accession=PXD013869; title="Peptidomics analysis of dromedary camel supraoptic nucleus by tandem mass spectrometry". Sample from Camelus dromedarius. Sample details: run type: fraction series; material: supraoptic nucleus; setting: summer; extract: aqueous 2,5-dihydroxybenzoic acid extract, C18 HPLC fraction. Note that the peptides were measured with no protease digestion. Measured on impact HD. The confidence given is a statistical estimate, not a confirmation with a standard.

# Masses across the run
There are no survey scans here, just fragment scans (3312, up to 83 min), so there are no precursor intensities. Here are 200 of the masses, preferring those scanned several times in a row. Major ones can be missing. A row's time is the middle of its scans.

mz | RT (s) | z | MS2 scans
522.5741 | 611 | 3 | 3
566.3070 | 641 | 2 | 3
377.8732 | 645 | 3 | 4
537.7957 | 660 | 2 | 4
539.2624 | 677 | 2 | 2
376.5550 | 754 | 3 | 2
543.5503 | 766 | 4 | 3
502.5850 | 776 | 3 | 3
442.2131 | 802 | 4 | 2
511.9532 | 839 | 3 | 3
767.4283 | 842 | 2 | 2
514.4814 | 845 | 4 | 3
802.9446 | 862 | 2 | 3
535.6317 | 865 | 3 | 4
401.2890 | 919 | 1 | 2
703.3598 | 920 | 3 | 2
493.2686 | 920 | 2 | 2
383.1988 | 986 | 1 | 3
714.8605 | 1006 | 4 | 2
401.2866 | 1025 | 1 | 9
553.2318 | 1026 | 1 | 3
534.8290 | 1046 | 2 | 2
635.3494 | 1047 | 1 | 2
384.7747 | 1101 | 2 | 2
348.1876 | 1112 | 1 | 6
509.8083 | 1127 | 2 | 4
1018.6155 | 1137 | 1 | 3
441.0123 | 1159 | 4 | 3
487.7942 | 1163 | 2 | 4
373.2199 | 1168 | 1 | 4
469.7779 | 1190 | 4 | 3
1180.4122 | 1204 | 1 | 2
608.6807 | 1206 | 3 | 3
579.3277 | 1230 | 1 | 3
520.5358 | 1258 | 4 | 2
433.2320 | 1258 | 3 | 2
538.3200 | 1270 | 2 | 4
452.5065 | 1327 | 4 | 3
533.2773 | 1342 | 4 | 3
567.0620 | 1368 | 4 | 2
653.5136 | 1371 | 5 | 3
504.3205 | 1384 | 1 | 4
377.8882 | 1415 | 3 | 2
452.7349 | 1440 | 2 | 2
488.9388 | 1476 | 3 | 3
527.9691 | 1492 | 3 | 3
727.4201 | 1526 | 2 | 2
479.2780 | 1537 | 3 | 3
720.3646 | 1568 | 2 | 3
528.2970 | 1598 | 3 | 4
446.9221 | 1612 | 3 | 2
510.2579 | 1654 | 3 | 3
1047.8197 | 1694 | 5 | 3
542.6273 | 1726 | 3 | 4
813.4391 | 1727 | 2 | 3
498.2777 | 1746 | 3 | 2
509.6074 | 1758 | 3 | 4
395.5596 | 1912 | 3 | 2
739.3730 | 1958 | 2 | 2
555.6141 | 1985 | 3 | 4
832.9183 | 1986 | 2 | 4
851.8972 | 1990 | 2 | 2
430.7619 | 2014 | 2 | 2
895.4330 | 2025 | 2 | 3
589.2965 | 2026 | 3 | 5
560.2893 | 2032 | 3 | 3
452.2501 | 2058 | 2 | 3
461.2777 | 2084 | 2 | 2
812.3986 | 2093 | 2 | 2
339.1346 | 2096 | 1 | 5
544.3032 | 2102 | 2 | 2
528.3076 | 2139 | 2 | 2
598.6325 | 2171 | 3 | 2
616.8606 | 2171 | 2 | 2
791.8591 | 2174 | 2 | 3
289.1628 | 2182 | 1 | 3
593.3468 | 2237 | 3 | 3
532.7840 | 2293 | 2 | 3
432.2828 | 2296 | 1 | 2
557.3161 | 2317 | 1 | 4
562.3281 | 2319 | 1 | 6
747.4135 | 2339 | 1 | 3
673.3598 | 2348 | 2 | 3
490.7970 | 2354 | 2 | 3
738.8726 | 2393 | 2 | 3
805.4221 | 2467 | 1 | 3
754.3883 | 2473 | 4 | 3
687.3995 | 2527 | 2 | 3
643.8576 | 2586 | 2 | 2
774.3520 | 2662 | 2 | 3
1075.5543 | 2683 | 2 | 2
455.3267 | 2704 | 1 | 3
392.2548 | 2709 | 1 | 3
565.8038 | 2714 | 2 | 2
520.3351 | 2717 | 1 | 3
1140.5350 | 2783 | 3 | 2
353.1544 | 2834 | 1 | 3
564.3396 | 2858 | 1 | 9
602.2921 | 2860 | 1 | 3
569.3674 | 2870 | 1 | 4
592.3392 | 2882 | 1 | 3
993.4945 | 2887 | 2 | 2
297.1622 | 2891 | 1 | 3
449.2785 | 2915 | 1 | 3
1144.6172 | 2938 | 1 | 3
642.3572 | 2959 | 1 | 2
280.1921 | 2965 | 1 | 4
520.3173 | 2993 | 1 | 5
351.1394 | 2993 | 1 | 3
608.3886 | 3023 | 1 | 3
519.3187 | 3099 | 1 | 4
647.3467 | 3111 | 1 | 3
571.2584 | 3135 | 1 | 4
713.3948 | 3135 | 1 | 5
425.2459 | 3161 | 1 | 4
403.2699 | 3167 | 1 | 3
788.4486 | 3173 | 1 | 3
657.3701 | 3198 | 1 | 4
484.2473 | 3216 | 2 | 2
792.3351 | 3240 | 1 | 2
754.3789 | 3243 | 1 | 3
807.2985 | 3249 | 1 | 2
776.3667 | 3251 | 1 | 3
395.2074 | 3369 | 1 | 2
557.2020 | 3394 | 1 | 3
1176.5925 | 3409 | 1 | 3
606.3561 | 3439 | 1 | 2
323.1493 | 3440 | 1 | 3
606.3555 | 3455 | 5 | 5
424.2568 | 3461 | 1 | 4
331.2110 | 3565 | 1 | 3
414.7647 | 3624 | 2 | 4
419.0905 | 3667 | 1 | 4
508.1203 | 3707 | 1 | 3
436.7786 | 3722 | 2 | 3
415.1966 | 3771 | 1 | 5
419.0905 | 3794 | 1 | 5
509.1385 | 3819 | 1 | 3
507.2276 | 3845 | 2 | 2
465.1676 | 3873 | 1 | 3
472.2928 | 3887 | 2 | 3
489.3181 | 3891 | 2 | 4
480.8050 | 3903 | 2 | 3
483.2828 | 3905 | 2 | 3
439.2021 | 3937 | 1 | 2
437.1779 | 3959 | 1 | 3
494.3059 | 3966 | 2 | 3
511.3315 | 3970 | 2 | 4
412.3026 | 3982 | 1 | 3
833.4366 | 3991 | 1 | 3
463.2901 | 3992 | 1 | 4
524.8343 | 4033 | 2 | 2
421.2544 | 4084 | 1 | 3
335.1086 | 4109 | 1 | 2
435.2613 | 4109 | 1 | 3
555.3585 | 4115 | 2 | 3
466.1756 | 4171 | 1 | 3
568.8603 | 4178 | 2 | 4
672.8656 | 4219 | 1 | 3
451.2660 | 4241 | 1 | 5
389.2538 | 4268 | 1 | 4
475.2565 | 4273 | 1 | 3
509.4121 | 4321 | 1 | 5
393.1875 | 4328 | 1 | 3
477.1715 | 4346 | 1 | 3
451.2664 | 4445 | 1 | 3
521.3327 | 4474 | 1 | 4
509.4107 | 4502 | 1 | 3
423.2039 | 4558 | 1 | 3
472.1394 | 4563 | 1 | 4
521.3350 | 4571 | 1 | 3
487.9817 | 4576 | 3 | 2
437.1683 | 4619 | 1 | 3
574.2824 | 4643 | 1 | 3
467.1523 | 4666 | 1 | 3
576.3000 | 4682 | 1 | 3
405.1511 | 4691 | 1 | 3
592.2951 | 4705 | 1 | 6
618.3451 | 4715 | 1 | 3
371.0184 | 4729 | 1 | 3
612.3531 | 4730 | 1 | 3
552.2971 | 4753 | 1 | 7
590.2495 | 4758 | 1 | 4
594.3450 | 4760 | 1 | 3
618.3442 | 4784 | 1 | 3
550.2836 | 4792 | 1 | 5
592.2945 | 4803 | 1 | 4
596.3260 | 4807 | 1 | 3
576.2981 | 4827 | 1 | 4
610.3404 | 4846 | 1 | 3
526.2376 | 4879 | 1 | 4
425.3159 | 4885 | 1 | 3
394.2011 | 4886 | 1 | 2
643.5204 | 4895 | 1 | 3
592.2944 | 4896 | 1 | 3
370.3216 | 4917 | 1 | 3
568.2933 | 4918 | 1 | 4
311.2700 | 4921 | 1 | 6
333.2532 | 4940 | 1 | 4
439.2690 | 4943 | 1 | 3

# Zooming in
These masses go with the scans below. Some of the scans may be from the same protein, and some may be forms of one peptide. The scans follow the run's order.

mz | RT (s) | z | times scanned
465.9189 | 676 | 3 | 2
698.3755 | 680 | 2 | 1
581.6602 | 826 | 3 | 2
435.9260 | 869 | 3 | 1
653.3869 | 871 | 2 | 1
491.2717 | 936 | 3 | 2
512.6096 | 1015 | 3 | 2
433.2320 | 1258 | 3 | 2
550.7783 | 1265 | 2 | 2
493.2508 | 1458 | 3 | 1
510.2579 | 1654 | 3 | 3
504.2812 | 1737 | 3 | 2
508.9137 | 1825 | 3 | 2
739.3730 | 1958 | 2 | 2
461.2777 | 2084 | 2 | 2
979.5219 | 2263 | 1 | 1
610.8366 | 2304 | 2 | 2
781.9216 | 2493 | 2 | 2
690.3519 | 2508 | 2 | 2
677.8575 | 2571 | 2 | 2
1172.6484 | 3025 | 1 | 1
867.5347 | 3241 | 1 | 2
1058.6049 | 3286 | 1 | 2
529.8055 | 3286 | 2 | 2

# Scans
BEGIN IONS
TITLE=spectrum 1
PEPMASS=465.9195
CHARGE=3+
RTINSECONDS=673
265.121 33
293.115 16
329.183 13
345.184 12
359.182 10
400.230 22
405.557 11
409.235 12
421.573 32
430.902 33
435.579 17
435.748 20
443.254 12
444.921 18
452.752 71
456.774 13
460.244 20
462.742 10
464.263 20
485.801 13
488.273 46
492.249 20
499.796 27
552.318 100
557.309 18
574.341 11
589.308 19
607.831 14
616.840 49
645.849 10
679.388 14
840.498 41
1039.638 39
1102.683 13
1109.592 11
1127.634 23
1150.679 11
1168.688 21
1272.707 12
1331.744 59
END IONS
Suggested sequence: YEKAPQGKM[+15.9949]KLS (confidence 99%)
Ion assignments: {"265.121": "a2", "293.115": "b2", "329.183": "EKA internal", "359.182": "b6^2+", "452.752": "y8^2+", "460.244": "parent-NH3^3+", "488.273": "y9^2+", "492.249": "b4", "552.318": "y10^2+", "589.308": "b5", "607.831": "y11-H2O^2+", "616.840": "y11^2+", "645.849": "b11^2+", "679.388": "y6", "840.498": "y8-CH4SO", "1039.638": "y10-CH4SO", "1168.688": "y11-CH4SO"}

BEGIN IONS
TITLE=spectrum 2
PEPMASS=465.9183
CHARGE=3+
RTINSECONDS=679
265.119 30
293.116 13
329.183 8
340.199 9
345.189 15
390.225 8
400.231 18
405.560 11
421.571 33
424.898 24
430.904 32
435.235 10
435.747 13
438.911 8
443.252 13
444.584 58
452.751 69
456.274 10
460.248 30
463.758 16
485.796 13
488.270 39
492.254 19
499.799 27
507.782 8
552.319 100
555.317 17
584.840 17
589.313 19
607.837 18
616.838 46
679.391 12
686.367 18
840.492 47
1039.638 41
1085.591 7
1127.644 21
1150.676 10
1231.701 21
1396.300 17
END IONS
The same precursor as scan 1 and at about the same time. The peaks in common include scan 1's b2, b4, b5, y6, y8^2+, y9^2+, y10^2+ and y11^2+.
Suggested sequence: YEKAPQGKM[+15.9949]KLS (confidence 99%)
Ion assignments: {"265.119": "a2", "293.116": "b2", "329.183": "EKA internal", "340.199": "y6^2+", "444.584": "parent-CH4SO^3+", "452.751": "y8^2+", "456.274": "y9-CH4SO^2+", "460.248": "parent-NH3^3+", "488.270": "y9^2+", "492.254": "b4", "552.319": "y10^2+", "584.840": "y11-CH4SO^2+", "589.313": "b5", "607.837": "y11-H2O^2+", "616.838": "y11^2+", "679.391": "y6", "686.367": "PQGKM[+15.9949]K internal", "840.492": "y8-CH4SO", "1039.638": "y10-CH4SO", "1085.591": "y10-H2O"}

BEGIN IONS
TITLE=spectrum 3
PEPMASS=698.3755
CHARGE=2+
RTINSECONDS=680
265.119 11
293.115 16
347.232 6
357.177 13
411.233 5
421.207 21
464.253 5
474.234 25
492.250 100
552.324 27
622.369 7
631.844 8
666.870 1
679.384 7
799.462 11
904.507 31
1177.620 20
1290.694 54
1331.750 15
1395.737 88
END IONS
The same neutral mass as scan 1, at another charge and at about the same time. The peaks in common include scan 1's b2, b4, y6 and y10^2+.
Suggested sequence: YEKAPQGKM[+15.9949]KLS (confidence 99%)
Ion assignments: {"265.119": "a2", "293.115": "b2", "347.232": "y3", "411.233": "PQGK internal", "421.207": "b3", "464.253": "a4", "474.234": "b4-H2O", "492.250": "b4", "552.324": "y10^2+", "622.369": "y5", "679.384": "y6", "904.507": "y8", "1177.620": "b10", "1290.694": "b11", "1395.737": "parent"}

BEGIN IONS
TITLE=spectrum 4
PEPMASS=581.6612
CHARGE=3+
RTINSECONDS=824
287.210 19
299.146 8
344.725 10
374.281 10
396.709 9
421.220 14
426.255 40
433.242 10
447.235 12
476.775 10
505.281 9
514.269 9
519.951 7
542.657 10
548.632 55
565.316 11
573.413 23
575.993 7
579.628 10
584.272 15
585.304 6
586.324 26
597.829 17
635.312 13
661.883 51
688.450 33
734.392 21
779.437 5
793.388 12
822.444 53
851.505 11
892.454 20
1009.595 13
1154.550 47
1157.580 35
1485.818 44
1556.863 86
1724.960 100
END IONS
Suggested sequence: not identified

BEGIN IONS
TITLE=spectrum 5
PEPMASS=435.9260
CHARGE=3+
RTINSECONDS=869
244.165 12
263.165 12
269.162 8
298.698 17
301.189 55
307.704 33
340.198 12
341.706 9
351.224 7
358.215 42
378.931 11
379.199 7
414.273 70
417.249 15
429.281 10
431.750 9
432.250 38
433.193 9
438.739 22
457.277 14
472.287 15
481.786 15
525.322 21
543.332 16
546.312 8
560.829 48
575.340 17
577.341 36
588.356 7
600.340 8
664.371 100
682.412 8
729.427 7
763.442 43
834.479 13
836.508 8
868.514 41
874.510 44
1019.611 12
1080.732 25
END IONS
Suggested sequence: GKTGKAVSYLGPK (confidence 99%)
Ion assignments: {"244.165": "y2", "263.165": "b6-H2O^2+", "269.162": "b3-H2O", "301.189": "y3", "358.215": "TGKA internal", "414.273": "y4", "472.287": "b5", "481.786": "y9^2+", "525.322": "b6-H2O", "543.332": "b6", "560.829": "y11^2+", "577.341": "y5", "664.371": "y6", "729.427": "b8", "763.442": "y7", "834.479": "y8", "1019.611": "y10"}

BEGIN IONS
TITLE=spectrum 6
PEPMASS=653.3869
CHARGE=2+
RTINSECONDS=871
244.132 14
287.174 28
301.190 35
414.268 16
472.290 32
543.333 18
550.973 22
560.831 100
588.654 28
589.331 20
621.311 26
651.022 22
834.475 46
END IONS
Same neutral mass as scan 5, at another charge and at about the same time. The peaks in common include that scan's b5, b6, y3, y4, y8 and y11^2+.
Suggested sequence: GKTGKAVSYLGPK (confidence 99%)
Ion assignments: {"287.174": "b3", "301.190": "y3", "414.268": "y4", "472.290": "b5", "543.333": "b6", "560.831": "y11^2+", "834.475": "y8"}

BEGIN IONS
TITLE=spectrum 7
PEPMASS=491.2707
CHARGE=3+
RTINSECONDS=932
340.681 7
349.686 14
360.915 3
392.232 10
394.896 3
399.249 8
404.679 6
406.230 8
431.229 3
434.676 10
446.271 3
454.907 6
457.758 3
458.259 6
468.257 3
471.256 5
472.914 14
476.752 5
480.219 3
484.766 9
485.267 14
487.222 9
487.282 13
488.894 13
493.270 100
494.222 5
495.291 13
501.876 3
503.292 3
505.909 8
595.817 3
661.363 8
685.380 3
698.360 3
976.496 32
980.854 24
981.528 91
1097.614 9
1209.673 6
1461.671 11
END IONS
Suggested sequence: RNKPSDLGTKLQD (confidence 99%)
Ion assignments: {"340.681": "b6-H2O^2+", "349.686": "b6^2+", "399.249": "b3", "406.230": "b7^2+", "476.752": "b9-NH3^2+", "485.267": "b9^2+", "503.292": "y4", "661.363": "y6", "698.360": "b6", "976.496": "y9", "1097.614": "b10"}

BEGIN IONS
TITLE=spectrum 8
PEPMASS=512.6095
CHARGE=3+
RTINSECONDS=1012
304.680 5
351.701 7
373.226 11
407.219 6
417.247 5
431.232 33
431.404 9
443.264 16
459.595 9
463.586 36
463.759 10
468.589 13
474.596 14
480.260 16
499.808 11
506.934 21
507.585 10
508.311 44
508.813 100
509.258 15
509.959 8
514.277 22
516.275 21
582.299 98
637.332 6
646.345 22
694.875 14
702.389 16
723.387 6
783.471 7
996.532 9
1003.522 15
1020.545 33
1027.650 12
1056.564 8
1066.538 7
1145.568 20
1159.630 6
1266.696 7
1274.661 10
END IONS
Suggested sequence: FPKPAGSQDKPLHN (confidence 99%)
Ion assignments: {"304.680": "y5^2+", "373.226": "b3", "407.219": "b8^2+", "431.232": "y12^3+", "463.586": "y13^3+", "480.260": "y4", "506.934": "parent-NH3^3+", "582.299": "y11^2+", "637.332": "y12-H2O^2+", "646.345": "y12^2+", "694.875": "y13^2+", "702.389": "b13^2+", "723.387": "y6", "1056.564": "b10", "1066.538": "y10", "1145.568": "y11-H2O", "1266.696": "b12", "1274.661": "y12-NH3"}

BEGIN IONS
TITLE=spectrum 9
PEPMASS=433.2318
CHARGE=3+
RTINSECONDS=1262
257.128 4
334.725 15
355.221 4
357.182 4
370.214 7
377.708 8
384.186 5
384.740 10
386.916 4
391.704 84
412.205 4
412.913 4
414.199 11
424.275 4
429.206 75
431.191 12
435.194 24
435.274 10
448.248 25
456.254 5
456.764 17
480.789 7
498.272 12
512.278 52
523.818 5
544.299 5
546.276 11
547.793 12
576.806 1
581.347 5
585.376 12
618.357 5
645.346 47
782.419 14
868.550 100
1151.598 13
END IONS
Suggested sequence: M[+15.9949]REIVHIQAGQ (confidence 50%); M[+15.9949]REIVHLQAGQ (confidence 50%)
Mass alone cannot separate the I and L versions.
Ion assignments, taking the likeliest candidate: {"257.128": "y3-H2O", "370.214": "IQAG internal", "391.704": "b6^2+", "448.248": "b7^2+", "512.278": "b8^2+", "546.276": "b4", "547.793": "b9^2+", "581.347": "b5-CH4SO", "645.346": "b5", "782.419": "b6", "1151.598": "b10"}

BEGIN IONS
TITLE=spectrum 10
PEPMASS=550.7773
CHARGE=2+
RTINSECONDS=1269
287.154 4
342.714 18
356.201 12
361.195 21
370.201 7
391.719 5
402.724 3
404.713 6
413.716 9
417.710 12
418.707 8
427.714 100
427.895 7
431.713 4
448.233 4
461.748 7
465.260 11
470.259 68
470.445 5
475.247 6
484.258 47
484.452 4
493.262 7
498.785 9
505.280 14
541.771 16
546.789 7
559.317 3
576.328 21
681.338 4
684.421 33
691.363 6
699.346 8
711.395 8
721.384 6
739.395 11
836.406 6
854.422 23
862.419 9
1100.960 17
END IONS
Suggested sequence: FRSGKYDLD (confidence 99%)
Ion assignments: {"287.154": "b2-NH3", "361.195": "b6-H2O^2+", "370.201": "b6^2+", "418.707": "b7-H2O^2+", "427.714": "b7^2+", "448.233": "b4", "475.247": "b8-H2O^2+", "484.258": "b8^2+", "541.771": "parent-H2O^2+", "576.328": "b5", "711.395": "a6", "721.384": "b6-H2O", "739.395": "b6", "836.406": "b7-H2O", "854.422": "b7"}

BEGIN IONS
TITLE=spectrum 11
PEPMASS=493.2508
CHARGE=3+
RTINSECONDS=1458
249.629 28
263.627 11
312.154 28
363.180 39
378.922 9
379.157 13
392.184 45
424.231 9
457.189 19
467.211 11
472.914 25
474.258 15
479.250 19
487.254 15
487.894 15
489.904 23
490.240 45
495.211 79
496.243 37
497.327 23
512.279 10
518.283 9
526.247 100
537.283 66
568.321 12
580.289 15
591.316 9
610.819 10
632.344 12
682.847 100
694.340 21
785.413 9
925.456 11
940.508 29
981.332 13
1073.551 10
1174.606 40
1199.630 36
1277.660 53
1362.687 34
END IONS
Suggested sequence: PHFGSPAQSPAPER (confidence 45%)
Ion assignments: {"263.627": "b5^2+", "312.154": "b6^2+", "526.247": "b5", "694.340": "b7"}

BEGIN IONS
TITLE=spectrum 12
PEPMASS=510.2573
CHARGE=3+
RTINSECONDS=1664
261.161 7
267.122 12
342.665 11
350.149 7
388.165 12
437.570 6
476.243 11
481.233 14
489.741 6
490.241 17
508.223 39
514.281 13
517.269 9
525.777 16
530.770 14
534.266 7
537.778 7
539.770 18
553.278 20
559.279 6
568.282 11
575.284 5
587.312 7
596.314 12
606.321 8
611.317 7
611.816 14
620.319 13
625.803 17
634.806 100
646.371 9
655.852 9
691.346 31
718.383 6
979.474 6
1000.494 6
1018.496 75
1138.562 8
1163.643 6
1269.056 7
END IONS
Suggested sequence: FIYSHYKQATVGD (confidence 99%)
Ion assignments: {"261.161": "b2", "388.165": "YSH internal", "525.777": "b8-NH3^2+", "534.266": "b8^2+", "553.278": "y10^2+", "611.317": "b10-H2O^2+", "611.816": "b10-NH3^2+", "620.319": "b10^2+", "625.803": "y11-H2O^2+", "634.806": "y11^2+", "691.346": "y12^2+", "718.383": "y7", "1000.494": "y9-H2O", "1018.496": "y9", "1138.562": "b9"}

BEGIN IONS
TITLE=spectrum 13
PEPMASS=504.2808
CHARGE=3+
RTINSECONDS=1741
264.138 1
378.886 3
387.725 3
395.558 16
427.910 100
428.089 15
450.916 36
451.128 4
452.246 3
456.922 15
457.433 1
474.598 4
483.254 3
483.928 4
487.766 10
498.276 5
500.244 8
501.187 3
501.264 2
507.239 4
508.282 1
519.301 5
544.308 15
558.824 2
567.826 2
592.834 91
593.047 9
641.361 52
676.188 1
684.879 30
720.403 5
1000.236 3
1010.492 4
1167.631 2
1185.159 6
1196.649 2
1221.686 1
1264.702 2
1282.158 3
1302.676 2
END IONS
Suggested sequence: AASPPLAEAGAPRRF (confidence 99%)
Ion assignments: {"387.725": "y7^2+", "427.910": "y12^3+", "452.246": "y8^2+", "456.922": "y13^3+", "487.766": "y9^2+", "498.276": "parent-H2O^3+", "508.282": "PPLAE internal", "519.301": "b6-H2O", "544.308": "y10^2+", "592.834": "y11^2+", "641.361": "y12^2+", "684.879": "y13^2+", "720.403": "y14^2+", "1167.631": "y11-NH3"}

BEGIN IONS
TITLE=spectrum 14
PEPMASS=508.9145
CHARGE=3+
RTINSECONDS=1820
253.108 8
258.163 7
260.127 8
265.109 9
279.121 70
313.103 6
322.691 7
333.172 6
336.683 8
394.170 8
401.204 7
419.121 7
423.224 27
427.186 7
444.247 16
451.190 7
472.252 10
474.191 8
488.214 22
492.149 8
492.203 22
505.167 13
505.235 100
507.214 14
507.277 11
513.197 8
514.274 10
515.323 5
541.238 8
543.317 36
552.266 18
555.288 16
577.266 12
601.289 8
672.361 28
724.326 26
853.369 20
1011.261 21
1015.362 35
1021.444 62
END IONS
Suggested sequence: SLKDVEEGDEKFE (confidence 99%)
Ion assignments: {"336.683": "b6^2+", "401.204": "b7^2+", "423.224": "y3", "427.186": "y7^2+", "444.247": "b4", "515.323": "a5", "541.238": "y9^2+", "543.317": "b5", "552.266": "y4", "672.361": "b6", "724.326": "y6", "853.369": "y7"}

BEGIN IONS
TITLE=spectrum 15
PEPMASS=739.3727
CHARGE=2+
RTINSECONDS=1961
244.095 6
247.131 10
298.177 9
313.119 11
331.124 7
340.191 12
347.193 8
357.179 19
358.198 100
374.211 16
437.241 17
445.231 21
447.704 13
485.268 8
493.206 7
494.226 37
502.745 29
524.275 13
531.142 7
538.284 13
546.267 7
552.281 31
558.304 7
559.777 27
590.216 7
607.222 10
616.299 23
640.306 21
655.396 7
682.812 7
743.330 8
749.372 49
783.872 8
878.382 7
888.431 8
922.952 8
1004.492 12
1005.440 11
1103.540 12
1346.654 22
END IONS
Suggested sequence: ILM[+15.9949]GDKSENVQDL (confidence 99%)
Ion assignments: {"247.131": "y2", "313.119": "SEN-H2O internal", "331.124": "SEN internal", "357.179": "y3-H2O", "374.211": "b3", "494.226": "b9-NH3^2+", "502.745": "b9^2+", "524.275": "y9^2+", "546.267": "b5", "552.281": "b10^2+", "616.299": "b11^2+", "682.812": "y12^2+", "1004.492": "b9", "1103.540": "b10", "1346.654": "b12"}

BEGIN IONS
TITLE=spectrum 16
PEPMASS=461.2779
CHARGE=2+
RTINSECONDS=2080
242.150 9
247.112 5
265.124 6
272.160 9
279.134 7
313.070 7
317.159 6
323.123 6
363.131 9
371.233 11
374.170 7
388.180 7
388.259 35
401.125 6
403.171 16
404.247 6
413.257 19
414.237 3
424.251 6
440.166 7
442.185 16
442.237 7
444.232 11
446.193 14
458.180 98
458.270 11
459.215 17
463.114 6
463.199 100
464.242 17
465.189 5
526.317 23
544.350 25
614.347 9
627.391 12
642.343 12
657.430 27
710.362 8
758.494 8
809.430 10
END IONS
Suggested sequence: YTLGVKQL (confidence 99%)
Ion assignments: {"242.150": "y2-H2O", "247.112": "b2-H2O", "265.124": "b2", "371.233": "y3-NH3", "388.259": "y3", "544.350": "y5", "657.430": "y6", "758.494": "y7"}

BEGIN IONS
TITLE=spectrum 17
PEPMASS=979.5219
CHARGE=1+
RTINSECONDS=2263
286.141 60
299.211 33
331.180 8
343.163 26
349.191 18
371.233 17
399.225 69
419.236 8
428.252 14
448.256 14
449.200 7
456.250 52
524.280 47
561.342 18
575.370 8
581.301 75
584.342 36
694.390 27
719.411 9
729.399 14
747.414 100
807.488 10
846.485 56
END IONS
Suggested sequence: GDILGKYVD (confidence 99%)
Ion assignments: {"286.141": "b3", "299.211": "LGK internal", "349.191": "GKY internal", "371.233": "a4", "399.225": "b4", "428.252": "a5", "448.256": "GKYV internal", "456.250": "b5", "524.280": "y4", "581.301": "y5", "584.342": "b6", "694.390": "y6", "719.411": "a7", "729.399": "b7-H2O", "747.414": "b7", "807.488": "y7", "846.485": "b8"}

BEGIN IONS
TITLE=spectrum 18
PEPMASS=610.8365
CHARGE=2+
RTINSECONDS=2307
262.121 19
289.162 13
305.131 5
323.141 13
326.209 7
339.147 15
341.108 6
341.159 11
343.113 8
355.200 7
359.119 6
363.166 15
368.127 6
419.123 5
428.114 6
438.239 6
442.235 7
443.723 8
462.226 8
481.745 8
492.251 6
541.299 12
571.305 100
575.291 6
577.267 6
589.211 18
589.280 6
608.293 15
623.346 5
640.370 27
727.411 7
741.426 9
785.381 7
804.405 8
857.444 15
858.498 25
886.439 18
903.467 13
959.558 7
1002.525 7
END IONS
Suggested sequence: FNTPEKSVVSL (confidence 95%)
Ion assignments: {"262.121": "b2", "355.200": "PEK internal", "363.166": "b3", "442.235": "PEKS internal", "443.723": "b8-NH3^2+", "541.299": "PEKSV internal", "589.280": "b5", "640.370": "PEKSVV internal", "804.405": "b7", "858.498": "y8", "886.439": "b8-NH3", "903.467": "b8", "959.558": "y9", "1002.525": "b9"}

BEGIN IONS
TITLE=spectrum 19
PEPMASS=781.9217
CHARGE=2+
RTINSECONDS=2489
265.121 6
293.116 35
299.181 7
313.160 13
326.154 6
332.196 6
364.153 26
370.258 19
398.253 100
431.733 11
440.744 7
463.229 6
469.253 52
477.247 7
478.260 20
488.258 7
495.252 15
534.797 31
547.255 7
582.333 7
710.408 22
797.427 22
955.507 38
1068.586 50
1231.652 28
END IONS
Suggested sequence: RAAVPSGASTGIYEAL (confidence 99%)
Ion assignments: {"265.121": "YE-CO internal", "293.116": "YE internal", "299.181": "b3", "332.196": "y3", "364.153": "YEA internal", "370.258": "a4", "398.253": "b4", "440.744": "b10-H2O^2+", "463.229": "GIYE internal", "469.253": "b11-H2O^2+", "477.247": "y4-H2O", "478.260": "b11^2+", "495.252": "y4", "534.797": "b12^2+", "582.333": "b6", "710.408": "b8", "797.427": "b9", "955.507": "b11", "1068.586": "b12", "1231.652": "b13"}

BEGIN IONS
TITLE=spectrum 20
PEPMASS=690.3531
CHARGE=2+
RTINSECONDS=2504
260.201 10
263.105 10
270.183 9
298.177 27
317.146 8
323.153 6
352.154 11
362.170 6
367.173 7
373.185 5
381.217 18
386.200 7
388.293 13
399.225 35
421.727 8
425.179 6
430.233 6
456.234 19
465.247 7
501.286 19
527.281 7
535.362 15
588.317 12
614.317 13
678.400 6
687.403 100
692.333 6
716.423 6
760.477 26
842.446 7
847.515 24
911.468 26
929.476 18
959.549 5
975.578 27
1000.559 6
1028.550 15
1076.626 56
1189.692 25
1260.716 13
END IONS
Suggested sequence: RTGAGHYVSVFW (confidence 90%)
Ion assignments: {"421.727": "b8^2+", "456.234": "b9-H2O^2+", "465.247": "b9^2+", "588.317": "b11^2+", "842.446": "b8", "911.468": "b9-H2O", "929.476": "b9", "1000.559": "a10", "1028.550": "b10"}

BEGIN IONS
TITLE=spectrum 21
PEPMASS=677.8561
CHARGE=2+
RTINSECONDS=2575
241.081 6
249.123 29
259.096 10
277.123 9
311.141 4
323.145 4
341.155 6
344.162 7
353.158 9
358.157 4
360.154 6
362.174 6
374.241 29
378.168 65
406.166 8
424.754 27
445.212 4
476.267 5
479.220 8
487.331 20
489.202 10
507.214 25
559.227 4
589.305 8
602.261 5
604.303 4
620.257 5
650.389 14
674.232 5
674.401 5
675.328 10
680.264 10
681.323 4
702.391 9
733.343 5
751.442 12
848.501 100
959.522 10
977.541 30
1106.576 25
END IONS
Suggested sequence: TFEEPTYINLK (confidence 99%)
Ion assignments: {"241.081": "EE-H2O internal", "249.123": "b2", "259.096": "EE internal", "277.123": "FE internal", "344.162": "PTY-H2O internal", "360.154": "b3-H2O", "362.174": "PTY internal", "374.241": "y3", "378.168": "b3", "406.166": "FEE internal", "424.754": "y7^2+", "479.220": "a4", "487.331": "y4", "489.202": "b4-H2O", "507.214": "b4", "589.305": "PTYIN internal", "650.389": "y5", "702.391": "PTYINL internal", "751.442": "y6", "848.501": "y7", "959.522": "y8-H2O", "977.541": "y8", "1106.576": "y9"}

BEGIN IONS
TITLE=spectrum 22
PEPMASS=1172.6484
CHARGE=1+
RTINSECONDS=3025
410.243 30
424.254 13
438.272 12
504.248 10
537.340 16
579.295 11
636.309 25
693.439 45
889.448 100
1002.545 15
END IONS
Suggested sequence: VALPGVGVSM[+15.9949]LN (confidence 95%)
Ion assignments: {"410.243": "PGVGV internal", "438.272": "b5", "537.340": "b6", "579.295": "y5", "636.309": "y6", "693.439": "b8", "889.448": "y9", "1002.545": "y10"}

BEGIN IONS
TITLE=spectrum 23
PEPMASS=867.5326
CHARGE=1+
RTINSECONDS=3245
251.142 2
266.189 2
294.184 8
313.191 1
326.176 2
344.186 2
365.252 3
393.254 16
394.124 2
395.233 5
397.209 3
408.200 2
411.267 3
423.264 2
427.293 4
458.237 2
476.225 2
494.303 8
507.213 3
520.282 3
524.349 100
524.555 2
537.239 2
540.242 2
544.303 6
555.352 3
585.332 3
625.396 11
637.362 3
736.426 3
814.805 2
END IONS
Suggested sequence: EITPPVVL (confidence 95%)
Ion assignments: {"294.184": "PPV internal", "344.186": "b3", "393.254": "PPVV internal", "395.233": "TPPV internal", "427.293": "y4", "520.282": "b5-H2O", "524.349": "y5", "625.396": "y6", "637.362": "b6", "736.426": "b7"}

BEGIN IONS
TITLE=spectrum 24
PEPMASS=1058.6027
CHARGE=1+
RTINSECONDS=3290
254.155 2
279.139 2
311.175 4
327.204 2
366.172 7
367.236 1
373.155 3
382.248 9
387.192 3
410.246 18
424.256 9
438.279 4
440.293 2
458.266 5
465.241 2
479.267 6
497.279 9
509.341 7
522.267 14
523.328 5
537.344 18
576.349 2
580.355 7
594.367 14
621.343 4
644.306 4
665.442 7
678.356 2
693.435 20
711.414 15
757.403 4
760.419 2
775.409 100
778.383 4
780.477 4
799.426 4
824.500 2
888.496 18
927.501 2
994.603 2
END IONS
Against scan 22, this peptide measures about 114.05 Da lighter. The peaks in common include that scan's b5, b6 and b8. Shifted by that mass: that scan's y5 to 465.241 (y4 here), y6 to 522.267 (y5 here), y9 to 775.409 (y8 here), y10 to 888.496 (y9 here).
Suggested sequence: VALPGVGVSM[+15.9949]L (confidence 99%)
Ion assignments: {"254.155": "PGV internal", "279.139": "y2", "311.175": "PGVG internal", "366.172": "y3", "367.236": "LPGV internal", "410.246": "PGVGV internal", "438.279": "b5", "458.266": "y5-CH4SO", "465.241": "y4", "497.279": "PGVGVS internal", "522.267": "y5", "537.344": "b6", "576.349": "b7-H2O", "594.367": "b7", "621.343": "y6", "665.442": "a8", "678.356": "y7", "693.435": "b8", "711.414": "y8-CH4SO", "757.403": "y8-H2O", "775.409": "y8", "780.477": "b9", "824.500": "y9-CH4SO", "888.496": "y9", "927.501": "b10", "994.603": "parent-CH4SO"}

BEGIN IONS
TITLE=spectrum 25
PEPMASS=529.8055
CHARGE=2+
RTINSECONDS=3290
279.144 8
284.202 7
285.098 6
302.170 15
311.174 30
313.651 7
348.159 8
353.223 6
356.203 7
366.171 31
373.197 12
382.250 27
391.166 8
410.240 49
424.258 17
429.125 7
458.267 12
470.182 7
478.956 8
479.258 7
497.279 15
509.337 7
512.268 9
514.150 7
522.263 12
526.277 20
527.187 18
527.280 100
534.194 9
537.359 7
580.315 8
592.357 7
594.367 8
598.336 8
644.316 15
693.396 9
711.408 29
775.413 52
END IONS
The same neutral mass as scan 24, in a different charge state and at about the same time. Recurring here: that scan's b7, y2, y3, y5 and y8.
Suggested sequence: VALPGVGVSM[+15.9949]L (confidence 99%)
Ion assignments: {"279.144": "y2", "284.202": "b3", "302.170": "y3-CH4SO", "311.174": "PGVG internal", "348.159": "y3-H2O", "366.171": "y3", "391.166": "GVSM[+15.9949] internal", "410.240": "PGVGV internal", "458.267": "y5-CH4SO", "497.279": "PGVGVS internal", "522.263": "y5", "537.359": "b6", "594.367": "b7", "711.408": "y8-CH4SO", "775.413": "y8"}

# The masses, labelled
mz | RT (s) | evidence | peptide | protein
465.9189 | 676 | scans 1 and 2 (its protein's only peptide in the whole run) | YEKAPQGKM[+15.9949]KLS | Novel acetylcholine receptor chaperone (A0A5N4C155) (rests on one peptide)
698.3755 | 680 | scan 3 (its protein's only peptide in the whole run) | YEKAPQGKM[+15.9949]KLS | Novel acetylcholine receptor chaperone (A0A5N4C155) (rests on one peptide)
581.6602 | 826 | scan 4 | no label | -
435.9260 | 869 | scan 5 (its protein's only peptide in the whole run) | GKTGKAVSYLGPK | Copper transport protein ATOX1 (A0A5N4ECW3) (rests on one peptide)
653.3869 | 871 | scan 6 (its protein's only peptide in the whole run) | GKTGKAVSYLGPK | Copper transport protein ATOX1 (A0A5N4ECW3) (rests on one peptide)
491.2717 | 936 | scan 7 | RNKPSDLGTKLQD | Stress-induced-phosphoprotein 1 (A0A5N4BY13)
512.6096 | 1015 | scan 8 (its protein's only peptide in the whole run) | FPKPAGSQDKPLHN | Secretogranin-3 (A0A5N4E2H9) (rests on one peptide)
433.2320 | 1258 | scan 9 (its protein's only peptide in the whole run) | M[+15.9949]REIVHIQAGQ (I or L uncertain) | Tubulin beta chain (A0A5N4CQA5) (rests on one peptide)
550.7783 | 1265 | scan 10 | FRSGKYDLD | Enolase (A0A5N4DC45)
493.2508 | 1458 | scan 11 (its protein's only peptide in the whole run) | PHFGSPAQSPAPER (only a guess) | Uncharacterized protein (A0A5N4D5W6), if the peptide is right (rests on one peptide)
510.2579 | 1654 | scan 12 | FIYSHYKQATVGD | Acyl-CoA-binding protein (A0A5N4E7I5)
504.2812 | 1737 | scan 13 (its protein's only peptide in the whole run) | AASPPLAEAGAPRRF | ProSAAS (rests on one peptide)
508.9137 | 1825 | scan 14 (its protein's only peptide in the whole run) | SLKDVEEGDEKFE | Ribosome maturation protein SBDS (A0A5N4CWP6) (rests on one peptide)
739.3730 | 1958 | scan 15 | ILM[+15.9949]GDKSENVQDL | Heat shock 70 kDa protein 1B (A0A5N4CS57)
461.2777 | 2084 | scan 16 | YTLGVKQL | Elongation factor 1-alpha 2 (A0A5N4CTU9)
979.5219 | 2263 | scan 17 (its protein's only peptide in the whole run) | GDILGKYVD | 10 kDa heat shock protein, mitochondrial (A0A5N4E5W2) (rests on one peptide)
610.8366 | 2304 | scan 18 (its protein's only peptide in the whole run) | FNTPEKSVVSL | Chloride channel protein (A0A5N4BZS1) (rests on one peptide)
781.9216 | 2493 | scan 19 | RAAVPSGASTGIYEAL | Enolase (A0A5N4DC45)
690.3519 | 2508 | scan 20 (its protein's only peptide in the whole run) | RTGAGHYVSVFW | Threonylcarbamoyl-AMP synthase (A0A5N4DEL5) (rests on one peptide)
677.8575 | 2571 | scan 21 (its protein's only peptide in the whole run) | TFEEPTYINLK | COX1 (rests on one peptide)
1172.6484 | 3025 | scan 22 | VALPGVGVSM[+15.9949]LN | Cytochrome c oxidase subunit (A0A5N4C8C2)
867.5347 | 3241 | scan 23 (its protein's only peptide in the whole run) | EITPPVVL | Nucleophosmin (A0A5N4CL60) (rests on one peptide)
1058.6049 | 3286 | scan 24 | VALPGVGVSM[+15.9949]L | Cytochrome c oxidase subunit (A0A5N4C8C2)
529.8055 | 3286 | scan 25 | VALPGVGVSM[+15.9949]L | Cytochrome c oxidase subunit (A0A5N4C8C2)

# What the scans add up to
- Scans 10 and 19: 2 peptides of Enolase (Cadr_000013178, A0A5N4DC45). These scans cover residues 42-57 and 262-270 of its 444 residues.
- Scans 22, 24 and 25: 2 peptides of Cytochrome c oxidase subunit (Cadr_000028045, A0A5N4C8C2). These scans cover residues 44-55 of its 108 residues.